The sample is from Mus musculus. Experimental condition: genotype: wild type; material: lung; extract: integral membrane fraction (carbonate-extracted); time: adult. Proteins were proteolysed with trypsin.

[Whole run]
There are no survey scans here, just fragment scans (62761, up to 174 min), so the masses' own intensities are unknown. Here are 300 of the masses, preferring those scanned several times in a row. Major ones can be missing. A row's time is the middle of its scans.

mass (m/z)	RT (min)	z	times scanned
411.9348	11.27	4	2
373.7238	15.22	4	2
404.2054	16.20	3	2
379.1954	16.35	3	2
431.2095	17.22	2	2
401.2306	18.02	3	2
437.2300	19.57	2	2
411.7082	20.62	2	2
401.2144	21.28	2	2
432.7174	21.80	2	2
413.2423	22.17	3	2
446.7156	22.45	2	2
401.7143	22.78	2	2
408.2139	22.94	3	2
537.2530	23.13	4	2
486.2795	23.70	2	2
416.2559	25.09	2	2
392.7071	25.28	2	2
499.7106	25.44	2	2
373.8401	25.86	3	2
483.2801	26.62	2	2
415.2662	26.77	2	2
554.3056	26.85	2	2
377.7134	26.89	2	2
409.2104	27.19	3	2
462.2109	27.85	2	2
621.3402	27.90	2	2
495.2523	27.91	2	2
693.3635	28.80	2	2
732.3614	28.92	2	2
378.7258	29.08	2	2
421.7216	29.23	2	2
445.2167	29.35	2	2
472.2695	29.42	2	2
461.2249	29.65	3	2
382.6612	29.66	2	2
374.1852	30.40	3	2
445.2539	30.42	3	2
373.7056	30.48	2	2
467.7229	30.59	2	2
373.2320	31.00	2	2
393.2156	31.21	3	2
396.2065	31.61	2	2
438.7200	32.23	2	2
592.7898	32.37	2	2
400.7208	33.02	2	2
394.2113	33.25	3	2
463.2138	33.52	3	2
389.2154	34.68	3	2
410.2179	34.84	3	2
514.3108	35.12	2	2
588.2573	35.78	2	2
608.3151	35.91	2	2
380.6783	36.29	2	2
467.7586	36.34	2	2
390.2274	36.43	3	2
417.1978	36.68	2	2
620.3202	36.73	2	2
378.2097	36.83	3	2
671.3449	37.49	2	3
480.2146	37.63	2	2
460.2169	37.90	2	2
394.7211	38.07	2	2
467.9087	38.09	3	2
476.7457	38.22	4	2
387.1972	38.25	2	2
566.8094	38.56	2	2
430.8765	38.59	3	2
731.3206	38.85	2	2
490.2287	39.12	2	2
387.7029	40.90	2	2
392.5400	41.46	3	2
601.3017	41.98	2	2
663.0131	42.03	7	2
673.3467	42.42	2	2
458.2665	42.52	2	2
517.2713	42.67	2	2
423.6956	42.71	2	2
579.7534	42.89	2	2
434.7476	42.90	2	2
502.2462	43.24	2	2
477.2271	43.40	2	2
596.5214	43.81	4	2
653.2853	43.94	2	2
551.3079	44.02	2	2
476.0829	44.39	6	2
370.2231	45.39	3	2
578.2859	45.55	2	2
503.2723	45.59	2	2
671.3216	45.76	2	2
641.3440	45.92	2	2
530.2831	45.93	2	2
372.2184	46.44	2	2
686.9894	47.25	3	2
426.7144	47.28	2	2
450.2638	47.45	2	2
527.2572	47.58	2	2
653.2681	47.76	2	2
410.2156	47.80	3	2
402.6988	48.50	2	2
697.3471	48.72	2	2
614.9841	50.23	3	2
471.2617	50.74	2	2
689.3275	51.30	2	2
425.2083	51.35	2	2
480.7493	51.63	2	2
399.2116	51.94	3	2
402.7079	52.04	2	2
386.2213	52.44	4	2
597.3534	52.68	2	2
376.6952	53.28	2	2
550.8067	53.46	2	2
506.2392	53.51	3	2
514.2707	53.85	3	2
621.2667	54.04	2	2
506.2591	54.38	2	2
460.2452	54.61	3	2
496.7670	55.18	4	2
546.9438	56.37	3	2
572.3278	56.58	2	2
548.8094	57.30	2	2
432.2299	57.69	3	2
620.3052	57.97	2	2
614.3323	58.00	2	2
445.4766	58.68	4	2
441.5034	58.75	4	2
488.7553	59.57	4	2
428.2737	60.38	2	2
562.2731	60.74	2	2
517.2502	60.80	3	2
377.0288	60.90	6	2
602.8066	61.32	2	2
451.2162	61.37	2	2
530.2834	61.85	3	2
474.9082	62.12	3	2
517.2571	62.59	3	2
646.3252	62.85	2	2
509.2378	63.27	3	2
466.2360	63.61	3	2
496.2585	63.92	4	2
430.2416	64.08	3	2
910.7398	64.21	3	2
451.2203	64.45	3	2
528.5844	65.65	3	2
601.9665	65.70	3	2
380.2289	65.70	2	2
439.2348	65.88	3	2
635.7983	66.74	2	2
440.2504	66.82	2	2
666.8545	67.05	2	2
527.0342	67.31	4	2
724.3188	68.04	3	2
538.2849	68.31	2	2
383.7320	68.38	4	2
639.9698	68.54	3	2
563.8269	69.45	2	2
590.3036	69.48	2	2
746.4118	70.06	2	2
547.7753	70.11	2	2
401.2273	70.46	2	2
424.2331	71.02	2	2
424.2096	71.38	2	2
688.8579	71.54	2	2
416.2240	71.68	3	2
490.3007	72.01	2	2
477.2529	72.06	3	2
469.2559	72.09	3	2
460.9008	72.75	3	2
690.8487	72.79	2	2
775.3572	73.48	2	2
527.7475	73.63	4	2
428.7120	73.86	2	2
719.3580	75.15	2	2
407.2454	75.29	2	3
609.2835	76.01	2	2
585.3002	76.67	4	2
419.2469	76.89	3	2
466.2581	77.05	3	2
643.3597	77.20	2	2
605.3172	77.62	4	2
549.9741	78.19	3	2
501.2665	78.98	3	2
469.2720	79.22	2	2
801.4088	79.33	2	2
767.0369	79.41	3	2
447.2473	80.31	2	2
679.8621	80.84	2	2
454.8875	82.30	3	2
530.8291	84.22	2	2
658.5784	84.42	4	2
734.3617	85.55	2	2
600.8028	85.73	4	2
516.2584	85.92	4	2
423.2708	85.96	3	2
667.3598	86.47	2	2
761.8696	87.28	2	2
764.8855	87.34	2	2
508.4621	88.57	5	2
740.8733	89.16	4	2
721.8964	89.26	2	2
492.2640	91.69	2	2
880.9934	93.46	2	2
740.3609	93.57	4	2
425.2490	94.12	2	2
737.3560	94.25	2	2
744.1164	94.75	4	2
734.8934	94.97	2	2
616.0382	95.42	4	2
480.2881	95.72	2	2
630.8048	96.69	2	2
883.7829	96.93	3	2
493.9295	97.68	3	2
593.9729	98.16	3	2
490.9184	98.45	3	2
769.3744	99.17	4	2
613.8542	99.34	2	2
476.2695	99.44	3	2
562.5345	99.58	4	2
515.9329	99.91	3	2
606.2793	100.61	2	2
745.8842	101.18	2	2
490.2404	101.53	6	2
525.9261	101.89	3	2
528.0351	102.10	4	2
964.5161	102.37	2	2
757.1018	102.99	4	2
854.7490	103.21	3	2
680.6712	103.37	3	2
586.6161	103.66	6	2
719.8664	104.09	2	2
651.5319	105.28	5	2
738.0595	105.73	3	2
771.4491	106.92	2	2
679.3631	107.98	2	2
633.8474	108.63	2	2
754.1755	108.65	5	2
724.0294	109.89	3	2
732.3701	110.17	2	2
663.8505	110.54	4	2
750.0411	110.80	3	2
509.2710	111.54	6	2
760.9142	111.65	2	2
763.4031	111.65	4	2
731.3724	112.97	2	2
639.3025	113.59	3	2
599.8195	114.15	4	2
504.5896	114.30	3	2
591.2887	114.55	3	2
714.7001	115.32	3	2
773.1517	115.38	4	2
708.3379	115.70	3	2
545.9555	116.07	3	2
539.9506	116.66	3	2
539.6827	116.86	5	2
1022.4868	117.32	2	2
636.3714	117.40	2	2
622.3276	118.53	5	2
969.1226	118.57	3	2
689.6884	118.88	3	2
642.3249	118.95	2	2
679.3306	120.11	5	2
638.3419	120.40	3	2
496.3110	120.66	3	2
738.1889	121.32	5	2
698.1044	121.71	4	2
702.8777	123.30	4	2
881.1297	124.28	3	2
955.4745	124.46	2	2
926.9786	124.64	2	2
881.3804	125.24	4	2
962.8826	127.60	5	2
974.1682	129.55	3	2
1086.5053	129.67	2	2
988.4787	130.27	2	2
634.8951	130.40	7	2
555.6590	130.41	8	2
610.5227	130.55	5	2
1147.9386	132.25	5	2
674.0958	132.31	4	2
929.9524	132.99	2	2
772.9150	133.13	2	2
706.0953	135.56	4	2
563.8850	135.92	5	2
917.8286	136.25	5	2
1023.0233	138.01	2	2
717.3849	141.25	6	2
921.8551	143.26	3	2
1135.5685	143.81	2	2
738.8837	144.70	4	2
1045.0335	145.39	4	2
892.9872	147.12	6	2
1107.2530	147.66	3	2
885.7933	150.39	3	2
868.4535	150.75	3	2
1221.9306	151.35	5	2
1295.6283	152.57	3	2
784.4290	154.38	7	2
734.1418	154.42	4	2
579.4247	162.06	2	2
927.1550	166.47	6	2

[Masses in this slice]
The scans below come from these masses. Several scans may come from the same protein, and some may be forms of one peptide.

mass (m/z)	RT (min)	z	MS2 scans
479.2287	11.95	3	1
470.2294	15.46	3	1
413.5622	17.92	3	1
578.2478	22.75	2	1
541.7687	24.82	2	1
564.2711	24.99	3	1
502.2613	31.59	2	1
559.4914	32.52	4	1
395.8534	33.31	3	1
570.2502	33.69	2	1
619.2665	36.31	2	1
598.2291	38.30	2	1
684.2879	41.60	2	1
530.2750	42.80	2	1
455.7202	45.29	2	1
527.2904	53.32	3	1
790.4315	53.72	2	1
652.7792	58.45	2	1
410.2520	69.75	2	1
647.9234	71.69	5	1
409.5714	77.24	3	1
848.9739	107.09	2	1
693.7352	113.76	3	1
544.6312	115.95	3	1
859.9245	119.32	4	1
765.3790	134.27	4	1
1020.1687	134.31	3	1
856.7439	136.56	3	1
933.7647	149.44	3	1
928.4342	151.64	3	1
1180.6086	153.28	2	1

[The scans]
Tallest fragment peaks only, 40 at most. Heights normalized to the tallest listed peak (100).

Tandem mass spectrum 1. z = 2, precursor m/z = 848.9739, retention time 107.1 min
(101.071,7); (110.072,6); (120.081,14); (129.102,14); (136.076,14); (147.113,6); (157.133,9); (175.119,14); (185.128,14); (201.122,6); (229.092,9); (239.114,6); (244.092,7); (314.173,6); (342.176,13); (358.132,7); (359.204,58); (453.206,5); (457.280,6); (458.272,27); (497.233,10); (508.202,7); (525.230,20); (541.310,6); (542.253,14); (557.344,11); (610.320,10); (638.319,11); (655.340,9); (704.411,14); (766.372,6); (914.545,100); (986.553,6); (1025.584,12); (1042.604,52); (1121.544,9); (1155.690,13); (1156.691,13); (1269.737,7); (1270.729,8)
Peak identities:
- y1, 175.12
- y3, 359.20
- y4, 458.27
- y5, 557.34
- y6, 704.41
- y8, 914.55
- y9, 1042.60
- y10, 1155.69
- y11, 1269.74
- b2, 185.13
- b3, 314.17
- b5, 542.25
- b6, 655.34
- y3-NH3, 342.18
- y9-NH3, 1025.58
- b5-NH3, 525.23
- b6-NH3, 638.32
- b7-NH3, 766.37
- a2, 157.13
- int. NN, 229.09
- int. EN, 244.09
- int. PIFV, 457.28
- imm. Q, 101.07
- imm. F, 120.08
- y10 13C, 1156.69
Likeliest peptide: LAENNIQPIFVVPSR
Reliability: 0.99
Other possibilities: none

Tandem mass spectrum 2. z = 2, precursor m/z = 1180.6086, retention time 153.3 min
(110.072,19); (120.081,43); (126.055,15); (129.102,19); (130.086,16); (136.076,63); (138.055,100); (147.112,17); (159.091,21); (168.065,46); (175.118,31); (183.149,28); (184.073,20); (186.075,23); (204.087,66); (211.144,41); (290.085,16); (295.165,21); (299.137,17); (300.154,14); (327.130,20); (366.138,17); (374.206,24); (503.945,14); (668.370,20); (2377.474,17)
Peak identities: nothing assigned
Likeliest peptide: no confident match

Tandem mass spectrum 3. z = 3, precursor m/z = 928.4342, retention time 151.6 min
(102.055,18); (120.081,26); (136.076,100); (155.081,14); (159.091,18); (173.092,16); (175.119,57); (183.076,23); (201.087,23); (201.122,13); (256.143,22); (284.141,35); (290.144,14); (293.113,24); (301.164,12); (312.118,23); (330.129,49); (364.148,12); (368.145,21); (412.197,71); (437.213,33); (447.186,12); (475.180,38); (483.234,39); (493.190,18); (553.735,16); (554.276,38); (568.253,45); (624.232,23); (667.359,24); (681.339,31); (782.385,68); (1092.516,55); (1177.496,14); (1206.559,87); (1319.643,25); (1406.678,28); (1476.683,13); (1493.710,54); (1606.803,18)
Peak identities:
- y1, 175.12
- y2, 290.14
- y3, 437.21
- y4, 568.25
- y5, 681.34
- y6, 782.39
- y8, 1092.52
- y9, 1206.56
- y10, 1319.64
- y11, 1406.68
- y12, 1493.71
- y13, 1606.80
- b2, 201.09
- b3, 330.13
- b4, 493.19
- b5, 624.23
- b10, 1177.50
- y12-NH3, 1476.68
- b2-H2O, 183.08
- b3-H2O, 312.12
- b4-H2O, 475.18
- a1, 102.06
- a2, 173.09
- int. LS, 201.12
- int. PW-CO, 256.14
- int. PW, 284.14
- int. EY, 293.11
- int. AEY, 364.15
- int. PWQ, 412.20
- int. PWQA, 483.23
- int. PWQAAL, 667.36
- imm. F, 120.08
- imm. Y, 136.08
- imm. W, 159.09
Likeliest peptide: EAEYMPWQAALSSLNYFTLMFDR
Reliability: 0.99
Other possibilities: none

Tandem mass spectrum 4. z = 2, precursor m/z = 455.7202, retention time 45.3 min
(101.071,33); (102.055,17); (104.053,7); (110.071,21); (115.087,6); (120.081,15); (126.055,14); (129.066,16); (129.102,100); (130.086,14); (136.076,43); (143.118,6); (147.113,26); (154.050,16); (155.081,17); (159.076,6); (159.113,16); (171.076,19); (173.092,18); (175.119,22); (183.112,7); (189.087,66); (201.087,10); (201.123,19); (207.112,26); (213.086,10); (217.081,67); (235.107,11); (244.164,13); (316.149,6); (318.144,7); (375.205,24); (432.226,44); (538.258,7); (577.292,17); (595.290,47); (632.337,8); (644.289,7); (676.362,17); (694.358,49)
Peak identities:
- y1, 147.11
- y3, 375.21
- y4, 432.23
- y5, 595.29
- y6, 694.36
- b2, 217.08
- b3, 316.15
- y1-H2O, 129.10
- y1-NH3, 130.09
- a2, 189.09
- int. GP, 155.08
- int. YGP, 318.14
- imm. E, 102.06
- imm. M, 104.05
- imm. Y, 136.08
Likeliest peptide: SEVYGPMK
Reliability: 0.99
Other possibilities: none

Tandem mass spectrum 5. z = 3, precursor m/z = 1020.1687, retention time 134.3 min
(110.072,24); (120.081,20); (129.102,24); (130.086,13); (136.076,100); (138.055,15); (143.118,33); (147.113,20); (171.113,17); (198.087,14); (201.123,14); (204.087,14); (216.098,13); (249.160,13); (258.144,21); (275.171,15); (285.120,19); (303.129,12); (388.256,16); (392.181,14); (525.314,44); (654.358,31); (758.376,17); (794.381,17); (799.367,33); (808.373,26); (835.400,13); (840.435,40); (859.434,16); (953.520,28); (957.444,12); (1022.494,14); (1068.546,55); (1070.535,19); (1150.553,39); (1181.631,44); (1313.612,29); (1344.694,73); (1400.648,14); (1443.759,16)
Peak identities:
- y1, 147.11
- y2, 275.17
- y3, 388.26
- y4, 525.31
- y5, 654.36
- y6, 840.44
- y7, 953.52
- y8, 1068.55
- y9, 1181.63
- y10, 1344.69
- y11, 1443.76
- b2, 171.11
- b3, 258.14
- b7, 758.38
- b8, 859.43
- b9, 1022.49
- b10, 1150.55
- b11, 1313.61
- b12, 1400.65
- b14++, 808.37
- y1-H2O, 129.10
- y1-NH3, 130.09
- b14-H2O++, 799.37
- a2, 143.12
- int. NT-H2O, 198.09
- int. LS, 201.12
- int. NT, 216.10
- int. SNT-H2O, 285.12
- int. SNT, 303.13
- int. YLD, 392.18
- imm. H, 110.07
- imm. Y, 136.08
Likeliest peptide: GLSSYLHTYQYSNTVYLDLWEHLQK
Reliability: 0.99
Other possibilities: none

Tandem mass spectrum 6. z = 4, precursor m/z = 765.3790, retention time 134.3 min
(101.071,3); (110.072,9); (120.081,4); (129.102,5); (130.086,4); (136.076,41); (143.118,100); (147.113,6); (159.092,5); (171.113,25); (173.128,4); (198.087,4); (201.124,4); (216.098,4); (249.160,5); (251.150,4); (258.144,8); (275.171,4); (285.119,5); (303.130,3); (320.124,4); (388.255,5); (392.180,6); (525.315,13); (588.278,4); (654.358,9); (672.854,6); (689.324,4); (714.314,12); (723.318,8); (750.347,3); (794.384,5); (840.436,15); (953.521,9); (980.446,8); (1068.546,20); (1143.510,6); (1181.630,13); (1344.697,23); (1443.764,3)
The same neutral mass as scan 5, in a different charge state and at about the same time. The peaks in common include scan 5's y4, y5, y6, y7, y8, y9, y10 and y11.
Peak identities:
- y1, 147.11
- y2, 275.17
- y3, 388.26
- y4, 525.32
- y5, 654.36
- y6, 840.44
- y7, 953.52
- y8, 1068.55
- y9, 1181.63
- y10, 1344.70
- y10++, 672.85
- y11, 1443.76
- b2, 171.11
- b3, 258.14
- y1-H2O, 129.10
- y1-NH3, 130.09
- a2, 143.12
- int. LS-CO, 173.13
- int. NT-H2O, 198.09
- int. LS, 201.12
- int. NT, 216.10
- int. LH, 251.15
- int. SNT-H2O, 285.12
- int. SNT, 303.13
- int. YLD, 392.18
- imm. Q, 101.07
- imm. H, 110.07
- imm. Y, 136.08
- imm. W, 159.09
Likeliest peptide: GLSSYLHTYQYSNTVYLDLWEHLQK
Reliability: 0.99
Other possibilities: none

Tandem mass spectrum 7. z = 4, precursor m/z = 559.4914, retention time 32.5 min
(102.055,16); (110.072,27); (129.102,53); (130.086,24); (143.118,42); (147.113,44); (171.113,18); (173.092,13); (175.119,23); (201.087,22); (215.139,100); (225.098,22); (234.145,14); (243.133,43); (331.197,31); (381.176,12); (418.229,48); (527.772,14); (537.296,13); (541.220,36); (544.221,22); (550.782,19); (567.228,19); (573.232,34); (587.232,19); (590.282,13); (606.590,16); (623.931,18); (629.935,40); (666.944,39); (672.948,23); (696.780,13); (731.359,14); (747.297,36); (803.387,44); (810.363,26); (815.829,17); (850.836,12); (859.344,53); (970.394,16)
Peak identities:
- y1, 147.11
- y2, 234.15
- y3, 331.20
- y4, 418.23
- y6, 590.28
- y8, 810.36
- y9, 970.39
- b2, 243.13
- y1-H2O, 129.10
- y1-NH3, 130.09
- y15-H2O++, 859.34
- a2, 215.14
- int. AV-CO, 143.12
- int. AV, 171.11
- int. EA-CO, 173.09
- int. EA, 201.09
- imm. E, 102.06
- imm. H, 110.07
Likeliest peptide: LEAVSH[Carbamidomethyl]TSDMHC[Carbamidomethyl]GYGDSPSK
Reliability: 0.15
Other possibilities: LEAVSHTSDMH[Carbamidomethyl]C[Carbamidomethyl]GYGDSPSK [0.15]
The peaks do not settle the modification site.

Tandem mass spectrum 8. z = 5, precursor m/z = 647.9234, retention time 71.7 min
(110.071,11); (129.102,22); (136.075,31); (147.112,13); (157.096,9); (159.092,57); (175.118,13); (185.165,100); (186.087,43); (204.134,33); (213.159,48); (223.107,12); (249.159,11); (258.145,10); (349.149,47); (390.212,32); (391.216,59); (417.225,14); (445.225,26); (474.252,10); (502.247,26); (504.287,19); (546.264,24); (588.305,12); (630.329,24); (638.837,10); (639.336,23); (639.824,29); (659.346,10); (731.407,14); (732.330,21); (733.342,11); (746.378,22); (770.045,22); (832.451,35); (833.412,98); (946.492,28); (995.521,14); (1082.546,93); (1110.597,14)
Peak identities:
- y1, 175.12
- y4, 546.26
- y5, 732.33
- b7, 630.33
- b21+++, 770.05
- imm. H, 110.07
- imm. W, 159.09
Likeliest peptide: KGGAQSTLAQQPHFQEPHHVEPVWNQER
Reliability: 0.60
Other possibilities: none
Probable co-eluting peptide: ANYISSAADNIR/2 at m/z 647.82, with b2 186.09, b3 349.15, y6 659.35, y7 746.38, y8 833.41, y9 946.49

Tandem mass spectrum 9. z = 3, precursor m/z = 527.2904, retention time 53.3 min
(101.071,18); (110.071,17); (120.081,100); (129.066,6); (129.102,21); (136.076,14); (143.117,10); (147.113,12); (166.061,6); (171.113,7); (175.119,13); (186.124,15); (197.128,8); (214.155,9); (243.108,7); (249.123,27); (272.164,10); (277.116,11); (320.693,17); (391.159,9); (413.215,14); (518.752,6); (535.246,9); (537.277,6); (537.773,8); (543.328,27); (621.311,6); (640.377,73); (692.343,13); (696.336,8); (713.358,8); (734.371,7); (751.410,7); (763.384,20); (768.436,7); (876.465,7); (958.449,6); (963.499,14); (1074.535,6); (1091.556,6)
Peak identities:
- y1, 175.12
- y5, 543.33
- y5++, 272.16
- y6, 640.38
- y6++, 320.69
- y7, 768.44
- b2, 171.11
- b4, 413.22
- b7, 713.36
- y7-NH3, 751.41
- b7-NH3, 696.34
- a2, 143.12
- imm. Q, 101.07
Likeliest peptide: AVNQQTAVQPPATVR
Reliability: 0.99
Other possibilities: none
Probable co-eluting peptide: FENVQSLAAAHHEK/3 at m/z 527.60, with y1 147.11, b2 277.12, b3 391.16, y5 621.31, y6 692.34, y7 763.38, y8 876.47, y9 963.50, y10 1091.56

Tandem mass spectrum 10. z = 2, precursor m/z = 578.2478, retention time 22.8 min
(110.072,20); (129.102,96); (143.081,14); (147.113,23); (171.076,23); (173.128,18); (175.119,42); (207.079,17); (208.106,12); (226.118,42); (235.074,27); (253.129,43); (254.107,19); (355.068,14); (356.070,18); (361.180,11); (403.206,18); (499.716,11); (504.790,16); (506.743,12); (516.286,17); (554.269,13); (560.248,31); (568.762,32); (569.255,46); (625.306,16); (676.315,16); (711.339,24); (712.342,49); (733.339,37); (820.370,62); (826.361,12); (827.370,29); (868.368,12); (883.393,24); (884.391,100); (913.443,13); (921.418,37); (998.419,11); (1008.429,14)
Peak identities:
- y1, 175.12
- y3, 403.21
- y4, 516.29
- y5, 676.32
- y6, 733.34
- y7, 820.37
- y8, 921.42
- b2, 235.07
- b2-CH4SO, 171.08
- a2, 207.08
Likeliest peptide: M[Oxidation]STSGC[Carbamidomethyl]LNNR
Reliability: 0.99
Other possibilities: none

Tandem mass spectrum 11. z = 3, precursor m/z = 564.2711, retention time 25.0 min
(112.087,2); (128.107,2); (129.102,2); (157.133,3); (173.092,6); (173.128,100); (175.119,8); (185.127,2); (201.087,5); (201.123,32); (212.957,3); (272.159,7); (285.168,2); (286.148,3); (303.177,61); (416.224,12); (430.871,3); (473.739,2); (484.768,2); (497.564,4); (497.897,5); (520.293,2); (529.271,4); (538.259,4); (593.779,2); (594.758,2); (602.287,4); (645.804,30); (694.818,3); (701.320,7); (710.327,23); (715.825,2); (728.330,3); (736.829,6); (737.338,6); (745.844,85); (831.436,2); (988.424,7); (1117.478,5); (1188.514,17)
Peak identities:
- y1, 175.12
- y2, 303.18
- y6, 831.44
- y6++, 416.22
- y7++, 473.74
- y8++, 538.26
- y9++, 602.29
- y10++, 645.80
- y11++, 710.33
- y12++, 745.84
- y12+++, 497.56
- b2, 201.12
- b3, 272.16
- b12++, 694.82
- y2-H2O, 285.17
- y2-NH3, 286.15
- y9-NH3++, 593.78
- y11-H2O++, 701.32
- y12-H2O++, 736.83
- y12-NH3++, 737.34
- a2, 173.13
- int. LA-CO, 157.13
- int. AE-CO, 173.09
- int. LA, 185.13
- int. AE, 201.09
- int. DKER, 529.27
- imm. R-NH3, 112.09
- y12+++ 13C, 497.90
Likeliest peptide: SLAESQEDKERDQR
Reliability: 0.99
Other possibilities: none

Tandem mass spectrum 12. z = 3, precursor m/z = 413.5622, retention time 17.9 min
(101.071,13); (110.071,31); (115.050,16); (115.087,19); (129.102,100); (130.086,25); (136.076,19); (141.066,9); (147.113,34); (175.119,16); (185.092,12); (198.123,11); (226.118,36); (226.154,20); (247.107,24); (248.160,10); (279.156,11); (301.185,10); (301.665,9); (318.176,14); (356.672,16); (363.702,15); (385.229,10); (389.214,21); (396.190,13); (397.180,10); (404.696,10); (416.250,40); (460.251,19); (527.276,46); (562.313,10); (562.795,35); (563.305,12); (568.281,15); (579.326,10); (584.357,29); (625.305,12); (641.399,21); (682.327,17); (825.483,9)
Peak identities:
- y1, 147.11
- y2, 248.16
- y4, 416.25
- y6, 641.40
- y8, 825.48
- b2, 226.12
- y1-H2O, 129.10
- y1-NH3, 130.09
- y3-H2O, 301.19
- y11-H2O++, 562.31
- y11-NH3++, 562.80
- b4-H2O, 396.19
- a2, 198.12
- imm. Q, 101.07
Likeliest peptide: PQTSPSPKPATK
Reliability: 0.99
Other possibilities: none

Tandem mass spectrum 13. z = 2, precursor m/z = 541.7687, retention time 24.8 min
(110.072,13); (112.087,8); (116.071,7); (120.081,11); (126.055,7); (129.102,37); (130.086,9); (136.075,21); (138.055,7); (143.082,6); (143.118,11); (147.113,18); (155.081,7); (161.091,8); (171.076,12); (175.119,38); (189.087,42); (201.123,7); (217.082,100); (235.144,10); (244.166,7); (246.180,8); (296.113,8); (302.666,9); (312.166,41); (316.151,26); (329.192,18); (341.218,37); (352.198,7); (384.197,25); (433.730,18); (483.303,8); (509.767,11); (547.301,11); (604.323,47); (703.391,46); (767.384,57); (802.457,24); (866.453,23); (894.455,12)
Relative to scan 4, this peptide measures about 172.10 Da heavier. The peaks in common include that scan's b2 and b3. Moved by the same mass: scan 4's y3 to 547.30 (y4 here), y4 to 604.32 (y5 here), y5 to 767.38 (y6 here), y6 to 866.45 (y7 here).
Peak identities:
- y1, 175.12
- y4, 547.30
- y5, 604.32
- y5++, 302.67
- y6, 767.38
- y6++, 384.20
- y7, 866.45
- y7++, 433.73
- b2, 217.08
- b3, 316.15
- y4-CH4SO, 483.30
- y6-CH4SO, 703.39
- y6-CH4SO++, 352.20
- y7-CH4SO, 802.46
- a2, 189.09
- precursor-CH4SO++, 509.77
- int. GP, 155.08
- imm. R-NH3, 112.09
- imm. Y, 136.08
Likeliest peptide: SEVYGPM[Oxidation]KR
Reliability: 0.99
Other possibilities: none

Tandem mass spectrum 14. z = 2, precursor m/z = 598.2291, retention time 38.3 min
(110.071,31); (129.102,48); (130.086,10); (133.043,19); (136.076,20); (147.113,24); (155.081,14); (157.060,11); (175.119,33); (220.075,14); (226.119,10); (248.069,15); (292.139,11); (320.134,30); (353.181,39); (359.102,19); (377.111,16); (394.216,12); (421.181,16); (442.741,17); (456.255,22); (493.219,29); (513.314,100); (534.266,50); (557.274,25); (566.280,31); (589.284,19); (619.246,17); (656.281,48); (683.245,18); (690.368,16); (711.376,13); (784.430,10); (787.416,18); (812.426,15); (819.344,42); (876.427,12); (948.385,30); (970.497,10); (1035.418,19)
Peak identities:
- y1, 175.12
- y4, 493.22
- y5, 656.28
- y6, 819.34
- y7, 948.39
- y8, 1035.42
- b2, 248.07
- b3, 377.11
- y5-NH3++, 320.13
- b3-H2O, 359.10
- a1, 133.04
- a2, 220.08
- imm. Y, 136.08
Likeliest peptide: C[Carbamidomethyl]SEYYSC[Carbamidomethyl]AR
Reliability: 0.99
Other possibilities: none

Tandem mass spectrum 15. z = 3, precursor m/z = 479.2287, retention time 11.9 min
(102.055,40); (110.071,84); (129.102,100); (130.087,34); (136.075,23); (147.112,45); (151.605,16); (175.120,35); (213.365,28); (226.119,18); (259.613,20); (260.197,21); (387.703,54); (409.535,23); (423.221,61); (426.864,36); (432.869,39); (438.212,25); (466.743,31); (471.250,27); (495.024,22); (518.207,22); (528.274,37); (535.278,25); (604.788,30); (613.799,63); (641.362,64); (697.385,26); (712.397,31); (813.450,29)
Peak identities: nothing assigned
Likeliest peptide: unidentified

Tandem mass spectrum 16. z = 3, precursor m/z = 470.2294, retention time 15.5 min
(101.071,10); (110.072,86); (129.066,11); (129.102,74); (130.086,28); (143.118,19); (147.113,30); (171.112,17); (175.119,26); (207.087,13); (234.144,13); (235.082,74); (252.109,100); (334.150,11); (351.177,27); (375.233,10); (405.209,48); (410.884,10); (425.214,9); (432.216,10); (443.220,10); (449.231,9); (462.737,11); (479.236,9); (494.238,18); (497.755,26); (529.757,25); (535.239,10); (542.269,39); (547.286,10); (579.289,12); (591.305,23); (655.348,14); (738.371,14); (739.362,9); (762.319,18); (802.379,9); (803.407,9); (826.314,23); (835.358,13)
Peak identities:
- y1, 147.11
- y2, 234.14
- y5, 405.21
- y6, 542.27
- y7, 655.35
- y8, 802.38
- y10++, 494.24
- y11++, 529.76
- y12++, 579.29
- y13+++, 432.22
- b2, 252.11
- b3, 351.18
- b5, 479.24
- y1-H2O, 129.10
- y1-NH3, 130.09
- y11-CH4SO++, 497.76
- y12-CH4SO++, 547.29
- b2-NH3, 235.08
- b3-NH3, 334.15
- int. AG, 129.07
- int. VA-CO, 143.12
- int. VA, 171.11
- imm. Q, 101.07
- imm. H, 110.07
Likeliest peptide: NHVAGQM[Oxidation]LHGGGSK
Reliability: 0.99
Other possibilities: none

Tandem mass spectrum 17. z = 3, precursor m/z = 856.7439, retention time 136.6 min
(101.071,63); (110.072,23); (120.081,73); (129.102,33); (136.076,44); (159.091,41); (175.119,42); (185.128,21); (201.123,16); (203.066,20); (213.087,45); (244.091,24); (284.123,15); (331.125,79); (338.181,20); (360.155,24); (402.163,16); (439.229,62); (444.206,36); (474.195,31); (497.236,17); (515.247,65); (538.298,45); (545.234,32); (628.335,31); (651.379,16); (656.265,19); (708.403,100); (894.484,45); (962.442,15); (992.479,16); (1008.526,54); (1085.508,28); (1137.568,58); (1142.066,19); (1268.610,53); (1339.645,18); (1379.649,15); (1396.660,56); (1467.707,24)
Peak identities:
- y1, 175.12
- y2, 338.18
- y3, 439.23
- y4, 538.30
- y5, 651.38
- y6, 708.40
- y7, 894.48
- y8, 1008.53
- y9, 1137.57
- y10, 1268.61
- y11, 1339.65
- y12, 1396.66
- y13, 1467.71
- b2, 203.07
- b3, 331.13
- b4, 444.21
- b5, 515.25
- b6, 628.34
- y12-NH3, 1379.65
- y17-NH3++, 962.44
- b5-H2O, 497.24
- int. IA, 185.13
- int. VT, 201.12
- int. PD, 213.09
- int. DQ, 244.09
- int. PDF, 360.16
- int. PDFN, 474.20
- int. PDFNA, 545.23
- imm. Q, 101.07
- imm. F, 120.08
- imm. Y, 136.08
- imm. W, 159.09
Likeliest peptide: SDQIALPDFNAGAMENWGLVTYR
Reliability: 0.99
Other possibilities: none

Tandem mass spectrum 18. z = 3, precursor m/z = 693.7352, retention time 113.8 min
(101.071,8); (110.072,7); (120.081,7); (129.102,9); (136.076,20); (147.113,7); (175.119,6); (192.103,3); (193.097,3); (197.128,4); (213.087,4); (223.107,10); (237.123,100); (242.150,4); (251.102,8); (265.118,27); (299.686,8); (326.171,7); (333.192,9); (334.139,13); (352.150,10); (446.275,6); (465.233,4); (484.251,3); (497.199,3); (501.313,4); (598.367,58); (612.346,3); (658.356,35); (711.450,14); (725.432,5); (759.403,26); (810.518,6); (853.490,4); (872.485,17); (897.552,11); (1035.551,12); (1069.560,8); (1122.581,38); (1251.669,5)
Peak identities:
- y1, 175.12
- y4, 501.31
- y5, 598.37
- y5++, 299.69
- y6, 711.45
- y7, 810.52
- y8, 897.55
- b5, 612.35
- b6, 725.43
- b7, 853.49
- b9, 1069.56
- b11-H2O, 1251.67
- int. LQNQ, 484.25
- imm. Q, 101.07
Likeliest peptide: KLQNQLQTDLSVIPVINR
Reliability: 0.99
Other possibilities: none
Probable co-eluting peptide: TYSYLTPDLWK/2 at m/z 693.85, with y1 147.11, b2 265.12, y2 333.19, b3 352.15, y3 446.28, y5 658.36, y6 759.40, y7 872.49, y8 1035.55, y9 1122.58

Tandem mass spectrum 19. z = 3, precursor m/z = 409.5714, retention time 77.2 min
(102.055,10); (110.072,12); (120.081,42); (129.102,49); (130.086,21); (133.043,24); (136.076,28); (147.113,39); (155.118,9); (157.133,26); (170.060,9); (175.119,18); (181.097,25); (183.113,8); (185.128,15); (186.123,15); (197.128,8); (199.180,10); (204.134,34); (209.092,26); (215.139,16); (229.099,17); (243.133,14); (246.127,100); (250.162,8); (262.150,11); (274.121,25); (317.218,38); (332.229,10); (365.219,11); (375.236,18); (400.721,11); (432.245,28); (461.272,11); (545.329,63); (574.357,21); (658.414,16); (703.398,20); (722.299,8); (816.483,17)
Peak identities:
- y1, 147.11
- y3, 332.23
- y4, 461.27
- y5, 574.36
- y6, 703.40
- y7, 816.48
- y1-H2O, 129.10
- y1-NH3, 130.09
- b2-H2O, 209.09
- a1, 102.06
Likeliest peptide: EPALLELEGKK
Reliability: 0.99
Other possibilities: none

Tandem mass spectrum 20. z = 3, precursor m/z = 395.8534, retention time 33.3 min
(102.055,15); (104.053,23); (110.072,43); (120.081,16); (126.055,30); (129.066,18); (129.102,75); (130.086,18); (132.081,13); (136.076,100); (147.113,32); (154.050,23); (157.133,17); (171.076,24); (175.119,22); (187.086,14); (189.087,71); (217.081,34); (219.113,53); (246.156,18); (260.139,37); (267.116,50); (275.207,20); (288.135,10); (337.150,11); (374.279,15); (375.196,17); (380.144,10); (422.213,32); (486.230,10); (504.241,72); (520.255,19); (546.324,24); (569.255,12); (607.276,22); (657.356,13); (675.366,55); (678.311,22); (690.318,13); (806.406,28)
Peak identities:
- y1, 147.11
- y2, 275.21
- y3, 374.28
- y5, 546.32
- y6, 675.37
- y7, 806.41
- b2, 217.08
- b3, 380.14
- y1-H2O, 129.10
- y1-NH3, 130.09
- y6-H2O, 657.36
- a2, 189.09
- imm. E, 102.06
- imm. M, 104.05
- imm. Y, 136.08
Likeliest peptide: SEYMEGDVKK
Reliability: 0.99
Other possibilities: none

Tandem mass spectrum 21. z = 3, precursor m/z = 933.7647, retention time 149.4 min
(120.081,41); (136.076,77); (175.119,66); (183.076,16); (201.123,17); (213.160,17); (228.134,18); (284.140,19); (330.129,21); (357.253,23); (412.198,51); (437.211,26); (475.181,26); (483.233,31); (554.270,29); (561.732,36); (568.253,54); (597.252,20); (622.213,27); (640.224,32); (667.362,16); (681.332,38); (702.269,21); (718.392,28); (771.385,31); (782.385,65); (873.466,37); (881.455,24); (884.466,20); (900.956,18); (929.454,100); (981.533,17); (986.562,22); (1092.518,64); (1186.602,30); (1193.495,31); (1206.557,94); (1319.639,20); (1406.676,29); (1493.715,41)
Relative to scan 3, this peptide measures about 15.99 Da heavier. Shared peaks include that scan's y4, y5, y6, y8, y9, y10, y11 and y12. Moved by the same mass: scan 3's b5 to 640.22, b10 to 1193.50.
Peak identities:
- y1, 175.12
- y3, 437.21
- y4, 568.25
- y5, 681.33
- y6, 782.39
- y7, 929.45
- y8, 1092.52
- y9, 1206.56
- y10, 1319.64
- y11, 1406.68
- y12, 1493.72
- b3, 330.13
- b5, 640.22
- b10, 1193.50
- b2-H2O, 183.08
- b4-H2O, 475.18
- b5-H2O, 622.21
- int. LS, 201.12
- int. LN, 228.13
- int. PW, 284.14
- int. PWQ, 412.20
- int. PWQA, 483.23
- int. PWQAA, 554.27
- imm. F, 120.08
- imm. Y, 136.08
Likeliest peptide: EAEYM[Oxidation]PWQAALSSLNYFTLMFDR
Reliability: 0.99
Other possibilities: none

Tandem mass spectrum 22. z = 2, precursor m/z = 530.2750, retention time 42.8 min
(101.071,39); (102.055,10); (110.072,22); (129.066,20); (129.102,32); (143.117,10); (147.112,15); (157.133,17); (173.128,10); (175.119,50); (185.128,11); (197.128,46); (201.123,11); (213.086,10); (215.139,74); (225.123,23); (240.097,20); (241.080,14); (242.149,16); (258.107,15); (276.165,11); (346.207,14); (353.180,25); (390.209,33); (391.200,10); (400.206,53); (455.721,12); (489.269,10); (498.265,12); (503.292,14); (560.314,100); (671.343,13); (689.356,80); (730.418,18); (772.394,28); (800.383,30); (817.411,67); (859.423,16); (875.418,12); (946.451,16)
Peak identities:
- y1, 175.12
- y2, 276.17
- y3, 390.21
- y4, 503.29
- y5, 560.31
- y6, 689.36
- y7, 817.41
- y6-H2O, 671.34
- y7-NH3, 800.38
- y7-H2O++, 400.21
- b2-H2O, 225.12
- b3-H2O, 353.18
- a1, 102.06
- a2, 215.14
- int. QE-H2O, 240.10
- int. IQ, 242.15
- int. QE, 258.11
- imm. Q, 101.07
Likeliest peptide: EIQEGLNTR
Reliability: 0.99
Other possibilities: none

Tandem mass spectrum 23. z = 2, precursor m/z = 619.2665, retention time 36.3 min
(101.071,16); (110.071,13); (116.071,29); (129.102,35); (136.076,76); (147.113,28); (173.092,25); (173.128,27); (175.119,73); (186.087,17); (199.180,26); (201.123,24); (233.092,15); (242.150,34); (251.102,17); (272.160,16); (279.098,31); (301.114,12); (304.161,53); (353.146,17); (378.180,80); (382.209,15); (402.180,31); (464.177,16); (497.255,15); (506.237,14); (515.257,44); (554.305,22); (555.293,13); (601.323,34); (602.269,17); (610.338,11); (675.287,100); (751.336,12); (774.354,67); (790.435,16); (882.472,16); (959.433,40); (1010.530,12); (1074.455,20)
Peak identities:
- y1, 175.12
- y2, 304.16
- y5, 515.26
- y6, 675.29
- y7, 774.35
- y9, 959.43
- y10, 1074.46
- b2, 279.10
- b4, 464.18
- a2, 251.10
- int. GQ, 186.09
- int. DGQ, 301.11
- imm. Q, 101.07
- imm. Y, 136.08
Likeliest peptide: YDGQVC[Carbamidomethyl]GGPER
Reliability: 0.99
Other possibilities: none

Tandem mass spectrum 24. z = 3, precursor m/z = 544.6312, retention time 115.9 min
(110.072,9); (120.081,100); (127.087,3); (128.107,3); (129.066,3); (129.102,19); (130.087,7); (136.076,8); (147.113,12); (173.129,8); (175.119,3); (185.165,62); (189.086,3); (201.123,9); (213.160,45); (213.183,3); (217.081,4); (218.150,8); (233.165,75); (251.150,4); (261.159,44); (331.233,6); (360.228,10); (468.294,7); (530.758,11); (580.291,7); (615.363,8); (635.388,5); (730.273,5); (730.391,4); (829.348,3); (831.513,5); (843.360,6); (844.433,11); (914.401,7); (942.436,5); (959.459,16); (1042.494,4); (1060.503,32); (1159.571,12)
Peak identities:
- y1, 147.11
- y2, 218.15
- y3, 331.23
- y4, 468.29
- y5, 615.36
- y6, 730.39
- y7, 844.43
- y8, 959.46
- y9, 1060.50
- y9++, 530.76
- y10, 1159.57
- y10++, 580.29
- b2, 261.16
- b3, 360.23
- y1-H2O, 129.10
- y1-NH3, 130.09
- y2-NH3, 201.12
- y8-NH3, 942.44
- y9-H2O, 1042.49
- a2, 233.17
- int. LV-CO, 185.17
- int. TD-CO, 189.09
- int. LV, 213.16
- int. TD, 217.08
- int. HL, 251.15
- imm. H, 110.07
- imm. F, 120.08
Likeliest peptide: FLVLVTDNDFHLAK
Reliability: 0.99
Other possibilities: none

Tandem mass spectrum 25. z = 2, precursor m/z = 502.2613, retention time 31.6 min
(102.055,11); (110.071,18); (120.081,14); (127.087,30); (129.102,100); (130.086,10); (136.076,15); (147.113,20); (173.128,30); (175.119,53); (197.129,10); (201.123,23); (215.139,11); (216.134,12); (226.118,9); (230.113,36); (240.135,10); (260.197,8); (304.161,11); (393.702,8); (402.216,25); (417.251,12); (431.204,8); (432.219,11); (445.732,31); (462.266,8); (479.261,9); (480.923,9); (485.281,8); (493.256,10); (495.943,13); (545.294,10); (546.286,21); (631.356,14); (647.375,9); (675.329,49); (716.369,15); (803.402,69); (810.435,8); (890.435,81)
Peak identities:
- y1, 175.12
- y2, 304.16
- y3, 432.22
- y6, 716.37
- y7, 803.40
- y8, 890.44
- b2, 201.12
- a2, 173.13
- precursor-H2O++, 493.26
- imm. E, 102.06
Likeliest peptide: ISSGNIQER
Reliability: 0.99
Other possibilities: none

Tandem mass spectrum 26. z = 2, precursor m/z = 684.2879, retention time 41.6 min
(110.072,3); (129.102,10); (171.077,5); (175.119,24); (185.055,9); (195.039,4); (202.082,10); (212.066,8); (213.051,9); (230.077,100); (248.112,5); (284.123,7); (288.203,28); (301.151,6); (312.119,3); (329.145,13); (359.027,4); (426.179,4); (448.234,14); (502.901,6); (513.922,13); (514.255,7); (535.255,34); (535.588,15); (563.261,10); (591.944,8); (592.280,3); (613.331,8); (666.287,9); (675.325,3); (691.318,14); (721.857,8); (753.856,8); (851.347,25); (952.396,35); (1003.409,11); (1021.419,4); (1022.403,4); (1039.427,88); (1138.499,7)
Peak identities:
- y1, 175.12
- y2, 288.20
- y3, 448.23
- y4, 563.26
- y5, 691.32
- y6, 851.35
- y6++, 426.18
- y7, 952.40
- y8, 1039.43
- y9, 1138.50
- b2, 230.08
- b3, 329.15
- y8-H2O, 1021.42
- y8-NH3, 1022.40
- b2-H2O, 212.07
- b2-NH3, 213.05
- b3-NH3, 312.12
- a2, 202.08
- a3, 301.15
Likeliest peptide: DNVSTC[Carbamidomethyl]QDC[Carbamidomethyl]IR
Reliability: 0.99
Other possibilities: none

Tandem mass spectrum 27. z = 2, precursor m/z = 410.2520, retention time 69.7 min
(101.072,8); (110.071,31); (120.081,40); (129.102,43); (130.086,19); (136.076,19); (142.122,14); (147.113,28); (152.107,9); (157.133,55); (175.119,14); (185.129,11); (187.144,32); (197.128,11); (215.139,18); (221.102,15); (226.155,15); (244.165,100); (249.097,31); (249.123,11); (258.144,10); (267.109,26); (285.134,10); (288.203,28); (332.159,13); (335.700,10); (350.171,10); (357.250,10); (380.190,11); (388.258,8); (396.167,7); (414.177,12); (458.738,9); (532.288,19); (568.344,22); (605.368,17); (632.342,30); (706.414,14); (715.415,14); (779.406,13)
Peak identities:
- y1, 147.11
- y2, 244.17
- y3, 357.25
- y5, 605.37
- y6, 706.41
- b2, 215.14
- y1-H2O, 129.10
- y1-NH3, 130.09
- y2-H2O, 226.16
- b2-H2O, 197.13
- a2, 187.14
- int. TTF-H2O, 332.16
- int. TTF, 350.17
- imm. F, 120.08
Likeliest peptide: LTTFIPK
Reliability: 0.99
Other possibilities: none

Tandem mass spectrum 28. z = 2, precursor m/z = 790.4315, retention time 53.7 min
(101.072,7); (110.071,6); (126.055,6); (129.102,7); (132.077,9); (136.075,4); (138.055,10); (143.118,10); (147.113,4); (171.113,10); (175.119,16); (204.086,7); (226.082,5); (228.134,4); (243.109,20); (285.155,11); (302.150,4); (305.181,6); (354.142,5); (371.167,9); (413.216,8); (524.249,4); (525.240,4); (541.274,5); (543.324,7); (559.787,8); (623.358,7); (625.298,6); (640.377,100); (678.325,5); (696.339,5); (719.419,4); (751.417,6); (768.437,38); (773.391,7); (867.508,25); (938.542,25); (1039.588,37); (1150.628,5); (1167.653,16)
Same neutral mass as scan 9, in a different charge state and at about the same time. The peaks in common include that scan's b2, b4, y1, y5, y6 and y7.
Peak identities:
- y1, 175.12
- y5, 543.32
- y6, 640.38
- y7, 768.44
- y8, 867.51
- y9, 938.54
- y10, 1039.59
- y11, 1167.65
- b2, 171.11
- b3, 285.16
- b4, 413.22
- b5, 541.27
- y6-NH3, 623.36
- y7-NH3, 751.42
- y11-NH3, 1150.63
- b5-NH3, 524.25
- b6-NH3, 625.30
- b7-NH3, 696.34
- a2, 143.12
- int. VQ, 228.13
- int. NQ, 243.11
- int. NQQ, 371.17
- imm. Q, 101.07
Likeliest peptide: AVNQQTAVQPPATVR
Reliability: 0.99
Other possibilities: none

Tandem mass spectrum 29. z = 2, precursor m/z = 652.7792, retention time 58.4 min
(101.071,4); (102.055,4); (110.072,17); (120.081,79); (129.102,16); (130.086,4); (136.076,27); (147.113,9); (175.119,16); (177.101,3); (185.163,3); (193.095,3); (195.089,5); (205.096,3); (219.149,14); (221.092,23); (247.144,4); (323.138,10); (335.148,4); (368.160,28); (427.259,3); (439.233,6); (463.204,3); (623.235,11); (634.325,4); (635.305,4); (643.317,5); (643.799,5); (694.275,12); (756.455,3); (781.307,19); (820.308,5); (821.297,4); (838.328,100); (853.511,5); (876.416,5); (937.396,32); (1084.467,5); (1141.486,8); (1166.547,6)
Peak identities:
- y1, 175.12
- y2, 335.15
- y3, 463.20
- y4, 623.24
- y5, 694.28
- y6, 781.31
- y7, 838.33
- y8, 937.40
- y9, 1084.47
- y10, 1141.49
- b2, 221.09
- b3, 368.16
- y7-NH3, 821.30
- a2, 193.10
- int. GF-CO, 177.10
- int. GF, 205.10
- int. FV-CO, 219.15
- int. FV, 247.14
- imm. Q, 101.07
- imm. F, 120.08
- imm. Y, 136.08
Likeliest peptide: YGFVGSAC[Carbamidomethyl]QC[Carbamidomethyl]R
Reliability: 0.99
Other possibilities: none

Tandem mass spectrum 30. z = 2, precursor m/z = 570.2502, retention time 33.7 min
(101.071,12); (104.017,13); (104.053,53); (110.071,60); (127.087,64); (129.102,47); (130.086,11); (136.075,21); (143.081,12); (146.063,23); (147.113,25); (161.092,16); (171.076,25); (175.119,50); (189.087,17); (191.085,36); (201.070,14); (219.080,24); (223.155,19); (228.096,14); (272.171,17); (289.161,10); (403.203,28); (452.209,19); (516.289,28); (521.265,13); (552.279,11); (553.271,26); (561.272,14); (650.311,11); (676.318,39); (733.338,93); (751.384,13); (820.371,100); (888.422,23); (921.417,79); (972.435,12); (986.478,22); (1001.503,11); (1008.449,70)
Compared with scan 10, the neutral mass is about 16.00 Da lighter. Recurring here: scan 10's y1, y3, y4, y5, y6, y7 and y8. Shifted by that mass: scan 10's b2 to 219.08.
Peak identities:
- y1, 175.12
- y2, 289.16
- y3, 403.20
- y4, 516.29
- y5, 676.32
- y6, 733.34
- y7, 820.37
- y8, 921.42
- y9, 1008.45
- b2, 219.08
- y8-H2O++, 452.21
- b2-H2O, 201.07
- a2, 191.09
- int. ST-CO, 161.09
- int. ST-H2O, 171.08
- int. ST, 189.09
- imm. M, 104.05
Likeliest peptide: MSTSGC[Carbamidomethyl]LNNR
Reliability: 0.99
Other possibilities: none

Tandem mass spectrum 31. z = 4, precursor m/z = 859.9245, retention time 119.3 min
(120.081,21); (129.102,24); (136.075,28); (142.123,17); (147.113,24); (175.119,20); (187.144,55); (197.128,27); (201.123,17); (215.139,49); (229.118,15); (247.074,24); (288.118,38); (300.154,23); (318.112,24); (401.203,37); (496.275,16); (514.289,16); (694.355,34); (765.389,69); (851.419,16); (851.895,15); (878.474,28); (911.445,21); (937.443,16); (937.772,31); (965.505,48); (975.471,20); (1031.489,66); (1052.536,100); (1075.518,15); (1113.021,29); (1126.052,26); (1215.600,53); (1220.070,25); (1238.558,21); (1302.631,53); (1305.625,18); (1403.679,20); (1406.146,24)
Peak identities:
- y1, 147.11
- y17++, 1031.49
- y18++, 1113.02
- y20++, 1220.07
- y24+++, 937.44
- b2, 215.14
- b4, 401.20
- b5, 514.29
- y1-H2O, 129.10
- b2-H2O, 197.13
- b5-H2O, 496.28
- a2, 187.14
- int. TAD, 288.12
- int. ADL, 300.15
- imm. F, 120.08
- imm. Y, 136.08
- y24+++ 13C, 937.77
Likeliest peptide: ITADLLSNGIDVYPQKEFDEDAEDRLVNEK
Reliability: 0.90
Other possibilities: none
Probable co-eluting peptide: MDATSYSSIASEFGVR/2 at m/z 860.90, with y1 175.12, b2 247.07, b3 318.11, y6 694.36, y7 765.39, y8 878.47, y9 965.51, y10 1052.54, y11 1215.60, y12 1302.63, y13 1403.68

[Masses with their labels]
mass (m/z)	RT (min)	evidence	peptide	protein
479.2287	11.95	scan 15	no label	-
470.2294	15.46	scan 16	NHVAGQM[Oxidation]LHGGGSK	Crat
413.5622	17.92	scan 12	PQTSPSPKPATK	Cap1
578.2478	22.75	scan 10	M[Oxidation]STSGC[Carbamidomethyl]LNNR	Itgb2l
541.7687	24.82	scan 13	SEVYGPM[Oxidation]KR	Anpep
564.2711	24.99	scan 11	SLAESQEDKERDQR	Itgb2l
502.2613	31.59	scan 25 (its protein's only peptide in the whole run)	ISSGNIQER	Prex2 (rests on one peptide)
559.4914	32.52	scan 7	LEAVSH[Carbamidomethyl]TSDMHC[Carbamidomethyl]GYGDSPSK (only a guess)	Cap1, if the peptide is right
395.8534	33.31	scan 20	SEYMEGDVKK	Anpep
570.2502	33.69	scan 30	MSTSGC[Carbamidomethyl]LNNR	Itgb2l
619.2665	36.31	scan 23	YDGQVC[Carbamidomethyl]GGPER	Itgb2l
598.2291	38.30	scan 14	C[Carbamidomethyl]SEYYSC[Carbamidomethyl]AR	Itgb2l
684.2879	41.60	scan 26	DNVSTC[Carbamidomethyl]QDC[Carbamidomethyl]IR	Itgb2l
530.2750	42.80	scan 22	EIQEGLNTR	Atp6v0a2
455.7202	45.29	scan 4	SEVYGPMK	Anpep
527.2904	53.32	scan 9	AVNQQTAVQPPATVR	Anpep
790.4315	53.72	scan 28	AVNQQTAVQPPATVR	Anpep
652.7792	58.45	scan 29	YGFVGSAC[Carbamidomethyl]QC[Carbamidomethyl]R	Itgb2l
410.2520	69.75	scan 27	LTTFIPK	Itgb2l
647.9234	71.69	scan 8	KGGAQSTLAQQPHFQEPHHVEPVWNQER (uncertain)	Itgb2l, if the peptide is right
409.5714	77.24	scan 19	EPALLELEGKK	Cap1
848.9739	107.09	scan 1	LAENNIQPIFVVPSR	Itgb2l
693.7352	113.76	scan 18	KLQNQLQTDLSVIPVINR	Anpep
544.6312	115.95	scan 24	FLVLVTDNDFHLAK	Itgb2l
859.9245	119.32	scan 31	ITADLLSNGIDVYPQKEFDEDAEDRLVNEK	Septin9
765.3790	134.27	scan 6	GLSSYLHTYQYSNTVYLDLWEHLQK	Anpep
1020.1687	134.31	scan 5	GLSSYLHTYQYSNTVYLDLWEHLQK	Anpep
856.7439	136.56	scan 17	SDQIALPDFNAGAMENWGLVTYR	Anpep
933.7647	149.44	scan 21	EAEYM[Oxidation]PWQAALSSLNYFTLMFDR	Anpep
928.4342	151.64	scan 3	EAEYMPWQAALSSLNYFTLMFDR	Anpep
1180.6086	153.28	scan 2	no label	-

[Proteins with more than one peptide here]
- Scans 1, 10, 11, 14, 23, 24, 26, 27, 29 and 30: 9 peptides of Integrin beta-2-like protein (Itgb2l, Q3UV74). These scans cover residues 28-38, 83-96, 230-243, 283-297, 305-311, 516-526, 538-558 and 594-602 of its 738 residues. Scan 8 may belong here too.
- Scans 3, 4, 5, 6, 9, 13, 17, 18, 20, 21 and 28: 8 peptides of Aminopeptidase N (Anpep, P97449). These scans cover residues 196-205, 340-362, 498-537, 640-657 and 688-719 of its 966 residues.
- Scans 12 and 19: 2 peptides of Adenylyl cyclase-associated protein 1 (Cap1, P40124). These scans cover residues 304-315 and 317-327 of its 474 residues. Scan 7 may belong here too.